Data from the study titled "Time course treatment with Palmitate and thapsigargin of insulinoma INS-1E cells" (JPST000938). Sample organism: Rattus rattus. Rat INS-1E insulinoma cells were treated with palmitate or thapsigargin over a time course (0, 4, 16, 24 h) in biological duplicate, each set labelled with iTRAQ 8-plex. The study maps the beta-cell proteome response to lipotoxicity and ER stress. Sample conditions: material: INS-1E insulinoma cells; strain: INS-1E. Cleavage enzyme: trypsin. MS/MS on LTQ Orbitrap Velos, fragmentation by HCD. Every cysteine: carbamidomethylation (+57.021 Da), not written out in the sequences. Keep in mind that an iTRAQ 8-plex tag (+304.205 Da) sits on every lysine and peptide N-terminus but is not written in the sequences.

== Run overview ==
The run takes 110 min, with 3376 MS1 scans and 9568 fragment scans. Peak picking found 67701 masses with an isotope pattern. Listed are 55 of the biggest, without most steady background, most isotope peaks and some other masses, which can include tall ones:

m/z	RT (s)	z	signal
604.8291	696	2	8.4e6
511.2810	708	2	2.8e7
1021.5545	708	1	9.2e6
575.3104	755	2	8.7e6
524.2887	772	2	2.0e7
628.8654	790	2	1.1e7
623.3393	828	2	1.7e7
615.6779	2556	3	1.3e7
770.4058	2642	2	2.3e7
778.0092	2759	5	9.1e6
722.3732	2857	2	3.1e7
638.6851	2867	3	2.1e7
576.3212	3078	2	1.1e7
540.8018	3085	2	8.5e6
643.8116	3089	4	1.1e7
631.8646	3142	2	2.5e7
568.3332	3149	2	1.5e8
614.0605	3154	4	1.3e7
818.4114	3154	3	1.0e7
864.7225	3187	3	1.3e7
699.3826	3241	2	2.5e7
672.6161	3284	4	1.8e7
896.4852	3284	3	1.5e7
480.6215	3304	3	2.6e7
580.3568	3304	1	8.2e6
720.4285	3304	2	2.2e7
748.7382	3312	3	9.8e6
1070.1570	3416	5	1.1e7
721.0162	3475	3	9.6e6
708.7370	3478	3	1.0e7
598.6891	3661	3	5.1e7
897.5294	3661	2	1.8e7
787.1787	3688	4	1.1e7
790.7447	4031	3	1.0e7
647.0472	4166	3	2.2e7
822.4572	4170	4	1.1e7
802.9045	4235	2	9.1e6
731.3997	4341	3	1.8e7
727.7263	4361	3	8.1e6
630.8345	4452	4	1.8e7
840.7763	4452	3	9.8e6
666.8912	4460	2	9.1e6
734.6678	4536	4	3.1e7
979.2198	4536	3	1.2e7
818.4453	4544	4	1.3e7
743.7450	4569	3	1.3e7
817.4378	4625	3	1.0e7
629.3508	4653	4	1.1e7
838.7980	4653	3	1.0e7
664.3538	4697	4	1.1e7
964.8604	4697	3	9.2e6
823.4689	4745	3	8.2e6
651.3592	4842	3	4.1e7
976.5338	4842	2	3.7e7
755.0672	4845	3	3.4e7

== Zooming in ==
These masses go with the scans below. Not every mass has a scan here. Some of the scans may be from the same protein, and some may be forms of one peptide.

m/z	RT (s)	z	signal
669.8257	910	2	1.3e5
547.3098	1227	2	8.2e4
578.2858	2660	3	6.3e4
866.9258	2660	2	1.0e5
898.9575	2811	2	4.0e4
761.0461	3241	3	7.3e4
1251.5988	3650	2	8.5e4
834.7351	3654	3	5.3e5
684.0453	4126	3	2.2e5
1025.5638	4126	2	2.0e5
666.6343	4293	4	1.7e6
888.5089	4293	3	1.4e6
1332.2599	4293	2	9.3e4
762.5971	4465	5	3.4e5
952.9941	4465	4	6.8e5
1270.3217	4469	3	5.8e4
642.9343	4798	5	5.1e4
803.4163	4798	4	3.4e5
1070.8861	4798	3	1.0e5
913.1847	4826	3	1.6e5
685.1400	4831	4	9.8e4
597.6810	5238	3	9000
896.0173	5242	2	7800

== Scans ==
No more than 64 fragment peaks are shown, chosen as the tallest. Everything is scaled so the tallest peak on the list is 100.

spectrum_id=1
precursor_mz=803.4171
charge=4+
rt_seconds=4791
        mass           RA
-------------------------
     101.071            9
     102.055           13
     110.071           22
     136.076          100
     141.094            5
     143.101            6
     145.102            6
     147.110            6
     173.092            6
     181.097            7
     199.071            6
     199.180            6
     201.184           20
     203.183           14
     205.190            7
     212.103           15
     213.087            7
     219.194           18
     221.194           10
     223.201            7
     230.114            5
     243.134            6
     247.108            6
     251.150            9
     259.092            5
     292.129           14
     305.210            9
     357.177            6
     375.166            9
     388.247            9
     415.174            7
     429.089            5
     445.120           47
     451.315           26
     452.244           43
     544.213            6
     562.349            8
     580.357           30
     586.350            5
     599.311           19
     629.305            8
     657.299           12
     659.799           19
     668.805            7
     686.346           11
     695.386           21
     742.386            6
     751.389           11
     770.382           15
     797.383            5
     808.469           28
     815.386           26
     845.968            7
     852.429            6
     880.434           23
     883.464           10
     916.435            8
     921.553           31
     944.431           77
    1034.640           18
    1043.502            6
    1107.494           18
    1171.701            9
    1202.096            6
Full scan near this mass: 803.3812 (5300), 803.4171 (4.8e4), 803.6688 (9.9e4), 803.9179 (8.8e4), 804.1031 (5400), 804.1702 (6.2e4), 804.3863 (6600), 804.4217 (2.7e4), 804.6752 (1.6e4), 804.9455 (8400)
Peaks accounted for: 451.315 -> y(1) +K, 580.357 -> y(2) +E, 695.386 -> y(3) +D, 808.469 -> y(4) +L, 921.553 -> y(5) +I, 1034.640 -> y(6) +L, 1171.701 -> y(7) +H, 586.350 -> y(7)++, 845.968 -> y(11)++, 452.244 -> b(1) +M[Oxidation], 599.311 -> b(2) +F, 686.346 -> b(3) +S, 815.386 -> b(4) +E, 944.431 -> b(5) +E, 1107.494 -> b(6) +Y, 1202.096 -> b(17)++, 562.349 -> y(2)-H2O, 751.389 -> b(4)-CH4SO, 797.383 -> b(4)-H2O, 880.434 -> b(5)-CH4SO, 1043.502 -> b(6)-CH4SO, 916.435 -> a(5), 173.092 -> int TA, 212.103 -> int QT-H2O, 230.114 -> int QT, 243.134 -> int LE, 251.150 -> int HL, 259.092 -> int EE, 292.129 -> int YQ, 357.177 -> int LEN, 415.174 -> int NYH, 544.213 -> int ENYH, 101.071 -> imm(Q), 102.055 -> imm(E), 110.071 -> imm(H), 136.076 -> imm(Y), 305.210 -> tag ion
Matches:
1. M[Oxidation]FSEEYQTALLENYHLILDEK (99%)
Source protein: Beta-glucuronidase (Gusb, P06760, Rattus norvegicus)

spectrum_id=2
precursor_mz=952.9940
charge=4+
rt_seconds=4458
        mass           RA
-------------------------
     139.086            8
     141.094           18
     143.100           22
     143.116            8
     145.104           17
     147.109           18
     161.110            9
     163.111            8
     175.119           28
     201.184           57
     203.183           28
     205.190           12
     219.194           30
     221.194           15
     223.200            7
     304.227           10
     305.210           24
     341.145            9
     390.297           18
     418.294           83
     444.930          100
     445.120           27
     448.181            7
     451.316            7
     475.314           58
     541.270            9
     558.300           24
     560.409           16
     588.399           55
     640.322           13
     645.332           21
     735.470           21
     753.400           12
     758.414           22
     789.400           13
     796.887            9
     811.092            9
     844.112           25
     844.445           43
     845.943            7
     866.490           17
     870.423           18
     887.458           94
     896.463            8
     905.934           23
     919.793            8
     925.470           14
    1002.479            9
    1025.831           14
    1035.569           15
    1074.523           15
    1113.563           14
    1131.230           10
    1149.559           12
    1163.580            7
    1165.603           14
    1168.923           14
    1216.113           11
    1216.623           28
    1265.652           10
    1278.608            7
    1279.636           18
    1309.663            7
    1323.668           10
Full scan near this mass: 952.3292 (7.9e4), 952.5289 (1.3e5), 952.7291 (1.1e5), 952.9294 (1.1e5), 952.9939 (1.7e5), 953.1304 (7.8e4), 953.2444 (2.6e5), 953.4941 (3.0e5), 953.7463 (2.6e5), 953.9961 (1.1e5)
Peaks accounted for: 175.119 -> y(1) +R, 558.300 -> y(5), 645.332 -> y(6) +S, 758.414 -> y(7) +L, 887.458 -> y(8) +E, 1002.479 -> y(9) +D, 1149.559 -> y(10) +F, 1278.608 -> y(11) +E, 796.887 -> y(14)++ +TGR, 870.423 -> y(15)++ +F, 905.934 -> y(16)++ +A, 1165.603 -> y(18)++ +SK, 1216.113 -> y(19)++ +T, 811.092 -> y(19)+++, 1265.652 -> y(20)++ +V, 844.112 -> y(20)+++, 925.470 -> y(22)+++ +ED, 1074.523 -> y(26)+++, 1131.230 -> y(28)+++ +GI, 418.294 -> b(1) +I, 475.314 -> b(2) +G, 588.399 -> b(3) +I, 735.470 -> b(4) +F, 1035.569 -> b(7) +GQD, 1279.636 -> b(9) +ED, 844.445 -> b(18)+++, 541.270 -> y(5)-NH3, 1113.563 -> y(17)-NH3++, 390.297 -> a(1), 560.409 -> a(3), 448.181 -> int FGQD, 305.210 -> tag ion, 1216.623 -> y(19)++ isotope
Matches:
1. IGIFGQDEDVTSKAFTGREFDELSPSAQR (99%)
Source protein: Sarcoplasmic/endoplasmic reticulum calcium ATPase 2 (Atp2a2, P11507, Rattus norvegicus)

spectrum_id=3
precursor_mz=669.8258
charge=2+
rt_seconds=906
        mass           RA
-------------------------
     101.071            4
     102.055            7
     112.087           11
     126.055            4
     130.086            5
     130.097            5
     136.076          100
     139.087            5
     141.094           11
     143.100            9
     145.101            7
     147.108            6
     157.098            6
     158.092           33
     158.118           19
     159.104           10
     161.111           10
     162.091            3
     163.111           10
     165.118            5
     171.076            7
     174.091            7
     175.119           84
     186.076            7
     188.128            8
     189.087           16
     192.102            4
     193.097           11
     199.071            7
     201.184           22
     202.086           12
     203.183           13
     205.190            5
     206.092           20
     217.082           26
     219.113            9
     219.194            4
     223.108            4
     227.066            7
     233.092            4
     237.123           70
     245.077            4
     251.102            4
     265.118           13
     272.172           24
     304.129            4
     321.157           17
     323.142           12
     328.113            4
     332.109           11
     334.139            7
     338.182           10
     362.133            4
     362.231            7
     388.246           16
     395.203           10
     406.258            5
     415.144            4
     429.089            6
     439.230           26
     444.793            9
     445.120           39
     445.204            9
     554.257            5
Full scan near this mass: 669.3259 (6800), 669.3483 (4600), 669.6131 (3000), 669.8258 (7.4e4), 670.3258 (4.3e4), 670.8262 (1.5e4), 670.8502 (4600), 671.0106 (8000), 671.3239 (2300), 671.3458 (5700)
Peaks accounted for: 175.119 -> y(1) +R, 338.182 -> y(2) +Y, 439.230 -> y(3) +T, 554.257 -> y(4) +D, 406.258 -> b(1) +T, 158.092 -> y(1)-NH3, 321.157 -> y(2)-NH3, 332.109 -> int SED, 102.055 -> imm(E), 112.087 -> imm(R-NH3), 136.076 -> imm(Y)
Matches:
1. TYSEDTYR (99%)
Source protein: Nuclear receptor subfamily 2 group C member 2 (Nr2c2, P55094, Rattus norvegicus)

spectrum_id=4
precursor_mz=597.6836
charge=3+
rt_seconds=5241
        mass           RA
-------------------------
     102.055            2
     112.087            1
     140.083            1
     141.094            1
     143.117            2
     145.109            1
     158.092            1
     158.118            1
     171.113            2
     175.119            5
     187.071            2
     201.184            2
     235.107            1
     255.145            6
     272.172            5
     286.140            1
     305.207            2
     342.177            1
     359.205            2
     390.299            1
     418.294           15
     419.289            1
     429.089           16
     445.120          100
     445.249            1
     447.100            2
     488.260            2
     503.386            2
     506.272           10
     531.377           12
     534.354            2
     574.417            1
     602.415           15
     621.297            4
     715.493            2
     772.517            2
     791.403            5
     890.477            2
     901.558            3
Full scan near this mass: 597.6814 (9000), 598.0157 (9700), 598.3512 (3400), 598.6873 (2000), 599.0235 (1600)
Peaks accounted for: 175.119 -> y(1) +R, 272.172 -> y(2) +P, 359.205 -> y(3) +S, 506.272 -> y(4) +F, 621.297 -> y(5) +D, 791.403 -> y(7) +GL, 890.477 -> y(8) +V, 418.294 -> b(1) +L, 531.377 -> b(2) +L, 602.415 -> b(3) +A, 715.493 -> b(4) +I, 772.517 -> b(5) +G, 901.558 -> b(6) +E, 158.092 -> y(1)-NH3, 255.145 -> y(2)-NH3, 342.177 -> y(3)-NH3, 488.260 -> y(4)-H2O, 390.299 -> a(1), 503.386 -> a(2), 574.417 -> a(3), 143.117 -> int IG-CO, 171.113 -> int IG, 187.071 -> int GE, 235.107 -> int FS, 286.140 -> int GEV, 102.055 -> imm(E), 112.087 -> imm(R-NH3), 305.207 -> tag ion
Matches:
1. LLAIGEVGLDFSPR (99%)
Source protein: TatD DNase domain containing 3 (Tatdn3, M0R5U3, Rattus norvegicus)

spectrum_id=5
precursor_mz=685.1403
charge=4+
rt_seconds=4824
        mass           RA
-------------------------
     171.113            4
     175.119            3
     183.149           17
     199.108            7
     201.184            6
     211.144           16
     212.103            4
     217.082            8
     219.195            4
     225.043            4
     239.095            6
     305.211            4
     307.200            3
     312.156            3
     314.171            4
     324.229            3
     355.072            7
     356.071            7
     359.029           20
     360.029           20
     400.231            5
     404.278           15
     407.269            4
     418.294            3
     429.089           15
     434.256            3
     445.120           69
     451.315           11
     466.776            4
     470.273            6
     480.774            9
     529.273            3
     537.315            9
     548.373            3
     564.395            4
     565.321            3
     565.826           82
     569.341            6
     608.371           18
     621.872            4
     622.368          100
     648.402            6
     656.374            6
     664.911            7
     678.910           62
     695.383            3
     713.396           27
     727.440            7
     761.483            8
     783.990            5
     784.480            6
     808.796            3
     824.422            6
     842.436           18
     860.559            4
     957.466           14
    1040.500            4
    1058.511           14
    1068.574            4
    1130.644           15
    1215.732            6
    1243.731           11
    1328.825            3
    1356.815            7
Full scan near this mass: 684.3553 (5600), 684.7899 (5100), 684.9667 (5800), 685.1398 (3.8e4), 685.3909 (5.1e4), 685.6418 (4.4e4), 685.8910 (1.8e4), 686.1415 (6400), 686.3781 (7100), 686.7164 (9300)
Peaks accounted for: 314.171 -> y(3) +PTP, 470.273 -> y(4) +R, 569.341 -> y(5) +V, 656.374 -> y(6) +S, 713.396 -> y(7) +G, 842.436 -> y(8) +E, 957.466 -> y(9) +D, 1058.511 -> y(10) +T, 434.256 -> b(1) +E, 480.774 -> b(5)++, 537.315 -> b(6)++ +L, 1130.644 -> b(7) +G, 565.826 -> b(7)++, 1243.731 -> b(8) +L, 622.368 -> b(8)++, 1356.815 -> b(9) +L, 678.910 -> b(9)++, 727.440 -> b(10)++ +P, 808.796 -> b(19)+++, 199.108 -> y(2)-H2O, 695.383 -> y(7)-H2O, 824.422 -> y(8)-H2O, 1040.500 -> y(10)-H2O, 1215.732 -> a(8), 1328.825 -> a(9), 171.113 -> int LG, 183.149 -> int LP-CO, 211.144 -> int LP, 217.082 -> int TD, 324.229 -> int LLP, 400.231 -> int GSVR, 305.211 -> tag ion
Matches:
1. ERLQELGLLPLLTDEGSVRPTP (99%)
Source protein: Single-strand selective monofunctional uracil-DNA glycosylase (Smug1, Q811Q1, Rattus norvegicus)

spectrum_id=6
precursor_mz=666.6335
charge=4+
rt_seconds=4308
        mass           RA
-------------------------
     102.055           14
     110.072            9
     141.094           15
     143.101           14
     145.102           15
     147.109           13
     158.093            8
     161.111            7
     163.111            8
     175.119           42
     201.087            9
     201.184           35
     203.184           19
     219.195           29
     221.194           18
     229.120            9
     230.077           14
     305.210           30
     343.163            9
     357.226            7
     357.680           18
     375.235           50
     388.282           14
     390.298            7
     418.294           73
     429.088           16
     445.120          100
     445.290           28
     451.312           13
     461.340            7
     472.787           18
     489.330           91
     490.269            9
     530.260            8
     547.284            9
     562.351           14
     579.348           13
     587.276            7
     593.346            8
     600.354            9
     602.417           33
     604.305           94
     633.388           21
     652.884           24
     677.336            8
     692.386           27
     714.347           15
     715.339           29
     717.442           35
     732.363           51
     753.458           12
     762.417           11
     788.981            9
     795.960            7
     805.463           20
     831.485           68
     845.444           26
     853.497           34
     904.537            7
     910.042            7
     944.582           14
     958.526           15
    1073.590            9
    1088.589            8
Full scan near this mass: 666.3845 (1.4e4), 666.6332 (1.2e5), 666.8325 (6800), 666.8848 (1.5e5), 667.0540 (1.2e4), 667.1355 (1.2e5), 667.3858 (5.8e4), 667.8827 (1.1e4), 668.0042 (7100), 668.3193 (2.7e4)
Peaks accounted for: 175.119 -> y(1) +R, 375.235 -> y(3) +SL, 490.269 -> y(4) +D, 547.284 -> y(5) +G, 604.305 -> y(6) +G, 732.363 -> y(7) +Q, 845.444 -> y(8) +L, 958.526 -> y(9) +L, 795.960 -> y(12)++ +KAE, 418.294 -> b(1) +L, 489.330 -> b(2) +A, 602.417 -> b(3) +I, 717.442 -> b(4) +D, 831.485 -> b(5) +N, 944.582 -> b(6) +L, 753.458 -> b(8)++ +EK, 788.981 -> b(9)++ +A, 853.497 -> b(10)++ +E, 910.042 -> b(11)++ +L, 158.093 -> y(1)-NH3, 357.226 -> y(3)-H2O, 530.260 -> y(5)-NH3, 587.276 -> y(6)-NH3, 714.347 -> y(7)-H2O, 715.339 -> y(7)-NH3, 357.680 -> y(7)-H2O++, 390.298 -> a(1), 461.340 -> a(2), 201.087 -> int AE, 229.120 -> int ID, 230.077 -> int DN, 343.163 -> int IDN, 562.351 -> int EK, 633.388 -> int EKA, 102.055 -> imm(E), 305.210 -> tag ion
Matches:
1. LAIDNLEKAELLQGGDSLR (99%)
Source protein: Vesicle transport protein SEC20 (Bnip1, Q8VHI8, Rattus norvegicus)

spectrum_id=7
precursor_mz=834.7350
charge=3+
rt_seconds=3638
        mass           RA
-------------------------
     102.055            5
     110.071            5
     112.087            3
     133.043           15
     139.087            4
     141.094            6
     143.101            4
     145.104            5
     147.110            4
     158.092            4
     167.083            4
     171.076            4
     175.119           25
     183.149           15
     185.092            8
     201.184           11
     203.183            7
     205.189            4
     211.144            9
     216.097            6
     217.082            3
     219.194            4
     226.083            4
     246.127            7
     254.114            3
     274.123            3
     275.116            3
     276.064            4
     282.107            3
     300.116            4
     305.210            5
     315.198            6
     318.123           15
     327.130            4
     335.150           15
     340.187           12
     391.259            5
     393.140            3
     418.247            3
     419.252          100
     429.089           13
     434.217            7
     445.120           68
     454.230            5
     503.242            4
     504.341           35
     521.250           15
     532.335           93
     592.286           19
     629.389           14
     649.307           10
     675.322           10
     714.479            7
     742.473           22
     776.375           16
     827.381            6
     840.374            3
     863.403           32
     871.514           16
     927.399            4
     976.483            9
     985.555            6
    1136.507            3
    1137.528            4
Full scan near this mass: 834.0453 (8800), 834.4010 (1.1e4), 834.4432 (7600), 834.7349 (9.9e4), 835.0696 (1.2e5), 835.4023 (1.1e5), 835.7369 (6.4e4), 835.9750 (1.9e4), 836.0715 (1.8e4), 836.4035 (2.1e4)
Peaks accounted for: 175.119 -> y(1) +R, 335.150 -> y(2) +C, 434.217 -> y(3) +V, 521.250 -> y(4) +S, 592.286 -> y(5) +A, 840.374 -> y(7) +TM[Oxidation], 927.399 -> y(8) +S, 419.252 -> b(1) +N, 532.335 -> b(2) +L, 629.389 -> b(3) +P, 742.473 -> b(4) +I, 871.514 -> b(5) +E, 985.555 -> b(6) +N, 158.092 -> y(1)-NH3, 318.123 -> y(2)-NH3, 503.242 -> y(4)-H2O, 675.322 -> y(6)-CH4SO, 776.375 -> y(7)-CH4SO, 863.403 -> y(8)-CH4SO, 976.483 -> y(9)-CH4SO, 1136.507 -> y(10)-CH4SO, 391.259 -> a(1), 504.341 -> a(2), 714.479 -> a(4), 183.149 -> int LP-CO, 211.144 -> int LP, 216.097 -> int NT, 217.082 -> int TD, 246.127 -> int CL-CO, 274.123 -> int CL, 276.064 -> int DC, 340.187 -> int PIE, 454.230 -> int PIEN, 102.055 -> imm(E), 112.087 -> imm(R-NH3), 133.043 -> imm(C(cam)), 305.210 -> tag ion, 1137.528 -> y(10)-CH4SO isotope
Matches:
1. NLPIENTTDCLSTM[Oxidation]ASVCR (99%)
Source protein: Fam49b protein (Cyrib, B2GUZ9, Rattus norvegicus)

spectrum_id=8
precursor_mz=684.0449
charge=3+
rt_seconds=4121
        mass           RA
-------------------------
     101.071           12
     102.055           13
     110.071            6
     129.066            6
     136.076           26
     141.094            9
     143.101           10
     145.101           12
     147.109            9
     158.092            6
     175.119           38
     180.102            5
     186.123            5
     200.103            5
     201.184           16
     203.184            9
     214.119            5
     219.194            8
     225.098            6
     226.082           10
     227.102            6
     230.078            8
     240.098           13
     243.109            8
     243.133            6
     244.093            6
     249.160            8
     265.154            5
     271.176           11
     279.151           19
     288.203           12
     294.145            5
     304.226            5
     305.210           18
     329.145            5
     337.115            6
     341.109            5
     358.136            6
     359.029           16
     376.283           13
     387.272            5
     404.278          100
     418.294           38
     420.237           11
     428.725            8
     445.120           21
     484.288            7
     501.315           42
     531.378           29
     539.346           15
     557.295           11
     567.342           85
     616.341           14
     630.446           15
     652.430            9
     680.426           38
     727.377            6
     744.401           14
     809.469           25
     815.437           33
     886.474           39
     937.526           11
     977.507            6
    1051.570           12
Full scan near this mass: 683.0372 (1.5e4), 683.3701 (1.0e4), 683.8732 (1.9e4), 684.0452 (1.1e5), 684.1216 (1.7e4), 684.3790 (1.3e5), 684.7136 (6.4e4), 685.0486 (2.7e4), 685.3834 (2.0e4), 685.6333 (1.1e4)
Peaks accounted for: 175.119 -> y(1) +R, 288.203 -> y(2) +L, 387.272 -> y(3) +V, 501.315 -> y(4) +N, 616.341 -> y(5) +D, 744.401 -> y(6) +Q, 815.437 -> y(7) +A, 886.474 -> y(8) +A, 404.278 -> b(1) +V, 567.342 -> b(2) +Y, 680.426 -> b(3) +L, 809.469 -> b(4) +E, 937.526 -> b(5) +Q, 1051.570 -> b(6) +N, 158.092 -> y(1)-NH3, 271.176 -> y(2)-NH3, 484.288 -> y(4)-NH3, 727.377 -> y(6)-NH3, 376.283 -> a(1), 539.346 -> a(2), 652.430 -> a(3), 186.123 -> int NV-CO, 200.103 -> int AQ, 214.119 -> int NV, 230.078 -> int DN, 243.109 -> int QN, 243.133 -> int LE, 244.093 -> int QD, 329.145 -> int DNV, 358.136 -> int QDN, 101.071 -> imm(Q), 102.055 -> imm(E), 136.076 -> imm(Y), 305.210 -> tag ion
Matches:
1. VYLEQNLAAQDNVLR (99%)
Source protein: Tyrosine-protein phosphatase non-receptor type 23 (Ptpn23, F1M951, Rattus norvegicus)

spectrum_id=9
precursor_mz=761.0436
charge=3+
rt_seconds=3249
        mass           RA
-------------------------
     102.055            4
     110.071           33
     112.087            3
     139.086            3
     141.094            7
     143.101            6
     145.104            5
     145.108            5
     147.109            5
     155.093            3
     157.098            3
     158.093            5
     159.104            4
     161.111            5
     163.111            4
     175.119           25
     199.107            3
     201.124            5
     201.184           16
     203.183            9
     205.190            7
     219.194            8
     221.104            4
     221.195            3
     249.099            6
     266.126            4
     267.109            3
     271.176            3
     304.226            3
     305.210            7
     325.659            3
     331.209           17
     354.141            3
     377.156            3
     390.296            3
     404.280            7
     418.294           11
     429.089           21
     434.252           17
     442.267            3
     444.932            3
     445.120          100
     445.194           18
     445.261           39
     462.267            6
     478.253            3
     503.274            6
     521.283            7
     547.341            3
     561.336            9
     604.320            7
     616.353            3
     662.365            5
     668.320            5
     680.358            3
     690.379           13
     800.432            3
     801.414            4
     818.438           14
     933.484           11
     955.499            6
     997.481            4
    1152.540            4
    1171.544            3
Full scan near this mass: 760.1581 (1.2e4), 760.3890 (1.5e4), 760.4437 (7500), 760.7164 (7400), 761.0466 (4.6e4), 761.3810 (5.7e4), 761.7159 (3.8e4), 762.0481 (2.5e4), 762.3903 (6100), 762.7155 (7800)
Peaks accounted for: 175.119 -> y(1) +R, 462.267 -> y(4) +SSI, 561.336 -> y(5) +V, 690.379 -> y(6) +E, 818.438 -> y(7) +Q, 955.499 -> y(8) +H, 478.253 -> y(8)++, 434.252 -> b(1) +E, 521.283 -> b(2) +S, 668.320 -> b(3) +M[Oxidation], 997.481 -> b(6) +LTD, 158.093 -> y(1)-NH3, 271.176 -> y(2)-NH3, 800.432 -> y(7)-H2O, 801.414 -> y(7)-NH3, 503.274 -> b(2)-H2O, 604.320 -> b(3)-CH4SO, 933.484 -> b(6)-CH4SO, 354.141 -> int SEH, 445.194 -> int DLSE, 102.055 -> imm(E), 110.071 -> imm(H), 112.087 -> imm(R-NH3), 305.210 -> tag ion
Matches:
1. ESM[Oxidation]LTDLSEHQEVSSIR (99%)
Source protein: Rho GTPase-activating protein 7 (Dlc1, Q63744, Rattus norvegicus)

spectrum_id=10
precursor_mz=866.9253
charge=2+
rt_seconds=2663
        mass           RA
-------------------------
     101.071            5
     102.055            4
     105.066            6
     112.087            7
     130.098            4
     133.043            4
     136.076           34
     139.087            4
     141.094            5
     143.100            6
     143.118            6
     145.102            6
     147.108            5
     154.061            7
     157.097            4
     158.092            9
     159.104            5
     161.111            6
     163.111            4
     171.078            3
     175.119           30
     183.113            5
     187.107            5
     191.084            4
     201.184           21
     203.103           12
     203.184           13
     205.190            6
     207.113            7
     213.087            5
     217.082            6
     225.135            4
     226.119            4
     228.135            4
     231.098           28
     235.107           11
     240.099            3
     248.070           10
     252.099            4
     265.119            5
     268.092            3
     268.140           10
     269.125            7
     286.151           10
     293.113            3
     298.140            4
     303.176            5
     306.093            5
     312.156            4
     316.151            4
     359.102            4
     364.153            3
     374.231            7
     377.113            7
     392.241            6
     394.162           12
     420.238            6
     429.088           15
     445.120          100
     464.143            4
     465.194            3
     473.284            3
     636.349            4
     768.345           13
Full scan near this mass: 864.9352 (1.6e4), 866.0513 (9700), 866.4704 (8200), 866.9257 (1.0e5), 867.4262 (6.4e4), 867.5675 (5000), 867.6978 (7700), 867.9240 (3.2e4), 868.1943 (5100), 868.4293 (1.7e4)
Peaks accounted for: 175.119 -> y(1) +R, 303.176 -> y(2) +Q, 473.284 -> y(4) +AV, 636.349 -> y(5) +Y, 392.241 -> b(1) +S, 768.345 -> b(4) +CTD, 158.092 -> y(1)-NH3, 286.151 -> y(2)-NH3, 298.140 -> int TDV-H2O, 316.151 -> int TDV, 359.102 -> int CTD-H2O, 364.153 -> int EYA, 377.113 -> int CTD, 394.162 -> int TEY, 465.194 -> int TEYA, 101.071 -> imm(Q), 102.055 -> imm(E), 112.087 -> imm(R-NH3), 133.043 -> imm(C(cam)), 136.076 -> imm(Y)
Matches:
1. SCTDVTEYAVQR (99%)
Source protein: TRIO and F-actin binding protein (Triobp, A0ABK0LC42, Rattus norvegicus)

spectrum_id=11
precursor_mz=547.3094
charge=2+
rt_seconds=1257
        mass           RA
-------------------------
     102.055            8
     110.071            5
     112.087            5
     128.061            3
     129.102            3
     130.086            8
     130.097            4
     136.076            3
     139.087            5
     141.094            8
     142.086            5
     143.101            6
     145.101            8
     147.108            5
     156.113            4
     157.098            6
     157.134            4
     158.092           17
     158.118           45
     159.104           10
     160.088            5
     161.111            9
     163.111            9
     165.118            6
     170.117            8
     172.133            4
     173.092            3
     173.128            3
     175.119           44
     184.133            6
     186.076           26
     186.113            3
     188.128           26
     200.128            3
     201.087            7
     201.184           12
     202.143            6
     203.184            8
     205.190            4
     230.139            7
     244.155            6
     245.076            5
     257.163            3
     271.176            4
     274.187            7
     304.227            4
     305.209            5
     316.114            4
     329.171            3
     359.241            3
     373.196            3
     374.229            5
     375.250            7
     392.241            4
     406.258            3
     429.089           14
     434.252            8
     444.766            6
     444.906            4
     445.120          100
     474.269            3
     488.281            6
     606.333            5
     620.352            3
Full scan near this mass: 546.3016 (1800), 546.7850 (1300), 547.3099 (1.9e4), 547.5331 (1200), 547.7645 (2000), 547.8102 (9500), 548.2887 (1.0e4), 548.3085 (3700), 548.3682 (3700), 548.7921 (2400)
Peaks accounted for: nothing assigned
Matches: unknown

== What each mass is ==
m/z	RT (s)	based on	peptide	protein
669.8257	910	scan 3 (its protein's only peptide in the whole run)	TYSEDTYR	Nr2c2 (rests on one peptide)
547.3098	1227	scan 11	unknown	-
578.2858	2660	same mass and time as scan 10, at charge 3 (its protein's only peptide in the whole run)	SCTDVTEYAVQR	Triobp (rests on one peptide)
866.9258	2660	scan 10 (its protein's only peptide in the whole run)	SCTDVTEYAVQR	Triobp (rests on one peptide)
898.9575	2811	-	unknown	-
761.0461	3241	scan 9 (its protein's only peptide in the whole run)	ESM[Oxidation]LTDLSEHQEVSSIR	Dlc1 (rests on one peptide)
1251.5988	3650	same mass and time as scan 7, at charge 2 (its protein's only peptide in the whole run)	NLPIENTTDCLSTM[Oxidation]ASVCR	Cyrib (rests on one peptide)
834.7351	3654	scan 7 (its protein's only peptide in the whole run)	NLPIENTTDCLSTM[Oxidation]ASVCR	Cyrib (rests on one peptide)
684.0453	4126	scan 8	VYLEQNLAAQDNVLR	Ptpn23
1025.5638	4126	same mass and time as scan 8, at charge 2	VYLEQNLAAQDNVLR	Ptpn23
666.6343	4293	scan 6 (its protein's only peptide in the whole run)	LAIDNLEKAELLQGGDSLR	Bnip1 (rests on one peptide)
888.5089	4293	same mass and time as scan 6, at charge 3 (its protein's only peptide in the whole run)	LAIDNLEKAELLQGGDSLR	Bnip1 (rests on one peptide)
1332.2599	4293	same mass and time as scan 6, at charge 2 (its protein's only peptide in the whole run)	LAIDNLEKAELLQGGDSLR	Bnip1 (rests on one peptide)
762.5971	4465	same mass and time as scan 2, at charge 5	IGIFGQDEDVTSKAFTGREFDELSPSAQR	Atp2a2
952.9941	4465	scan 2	IGIFGQDEDVTSKAFTGREFDELSPSAQR	Atp2a2
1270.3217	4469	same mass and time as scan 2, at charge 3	IGIFGQDEDVTSKAFTGREFDELSPSAQR	Atp2a2
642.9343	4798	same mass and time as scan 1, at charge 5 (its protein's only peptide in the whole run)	M[Oxidation]FSEEYQTALLENYHLILDEK	Gusb (rests on one peptide)
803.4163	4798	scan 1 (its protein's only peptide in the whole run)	M[Oxidation]FSEEYQTALLENYHLILDEK	Gusb (rests on one peptide)
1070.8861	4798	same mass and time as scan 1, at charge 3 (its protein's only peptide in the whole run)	M[Oxidation]FSEEYQTALLENYHLILDEK	Gusb (rests on one peptide)
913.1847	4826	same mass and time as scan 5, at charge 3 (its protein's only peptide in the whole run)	ERLQELGLLPLLTDEGSVRPTP	Smug1 (rests on one peptide)
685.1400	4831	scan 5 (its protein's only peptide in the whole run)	ERLQELGLLPLLTDEGSVRPTP	Smug1 (rests on one peptide)
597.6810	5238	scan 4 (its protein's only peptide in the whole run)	LLAIGEVGLDFSPR	Tatdn3 (rests on one peptide)
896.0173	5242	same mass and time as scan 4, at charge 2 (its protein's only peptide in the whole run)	LLAIGEVGLDFSPR	Tatdn3 (rests on one peptide)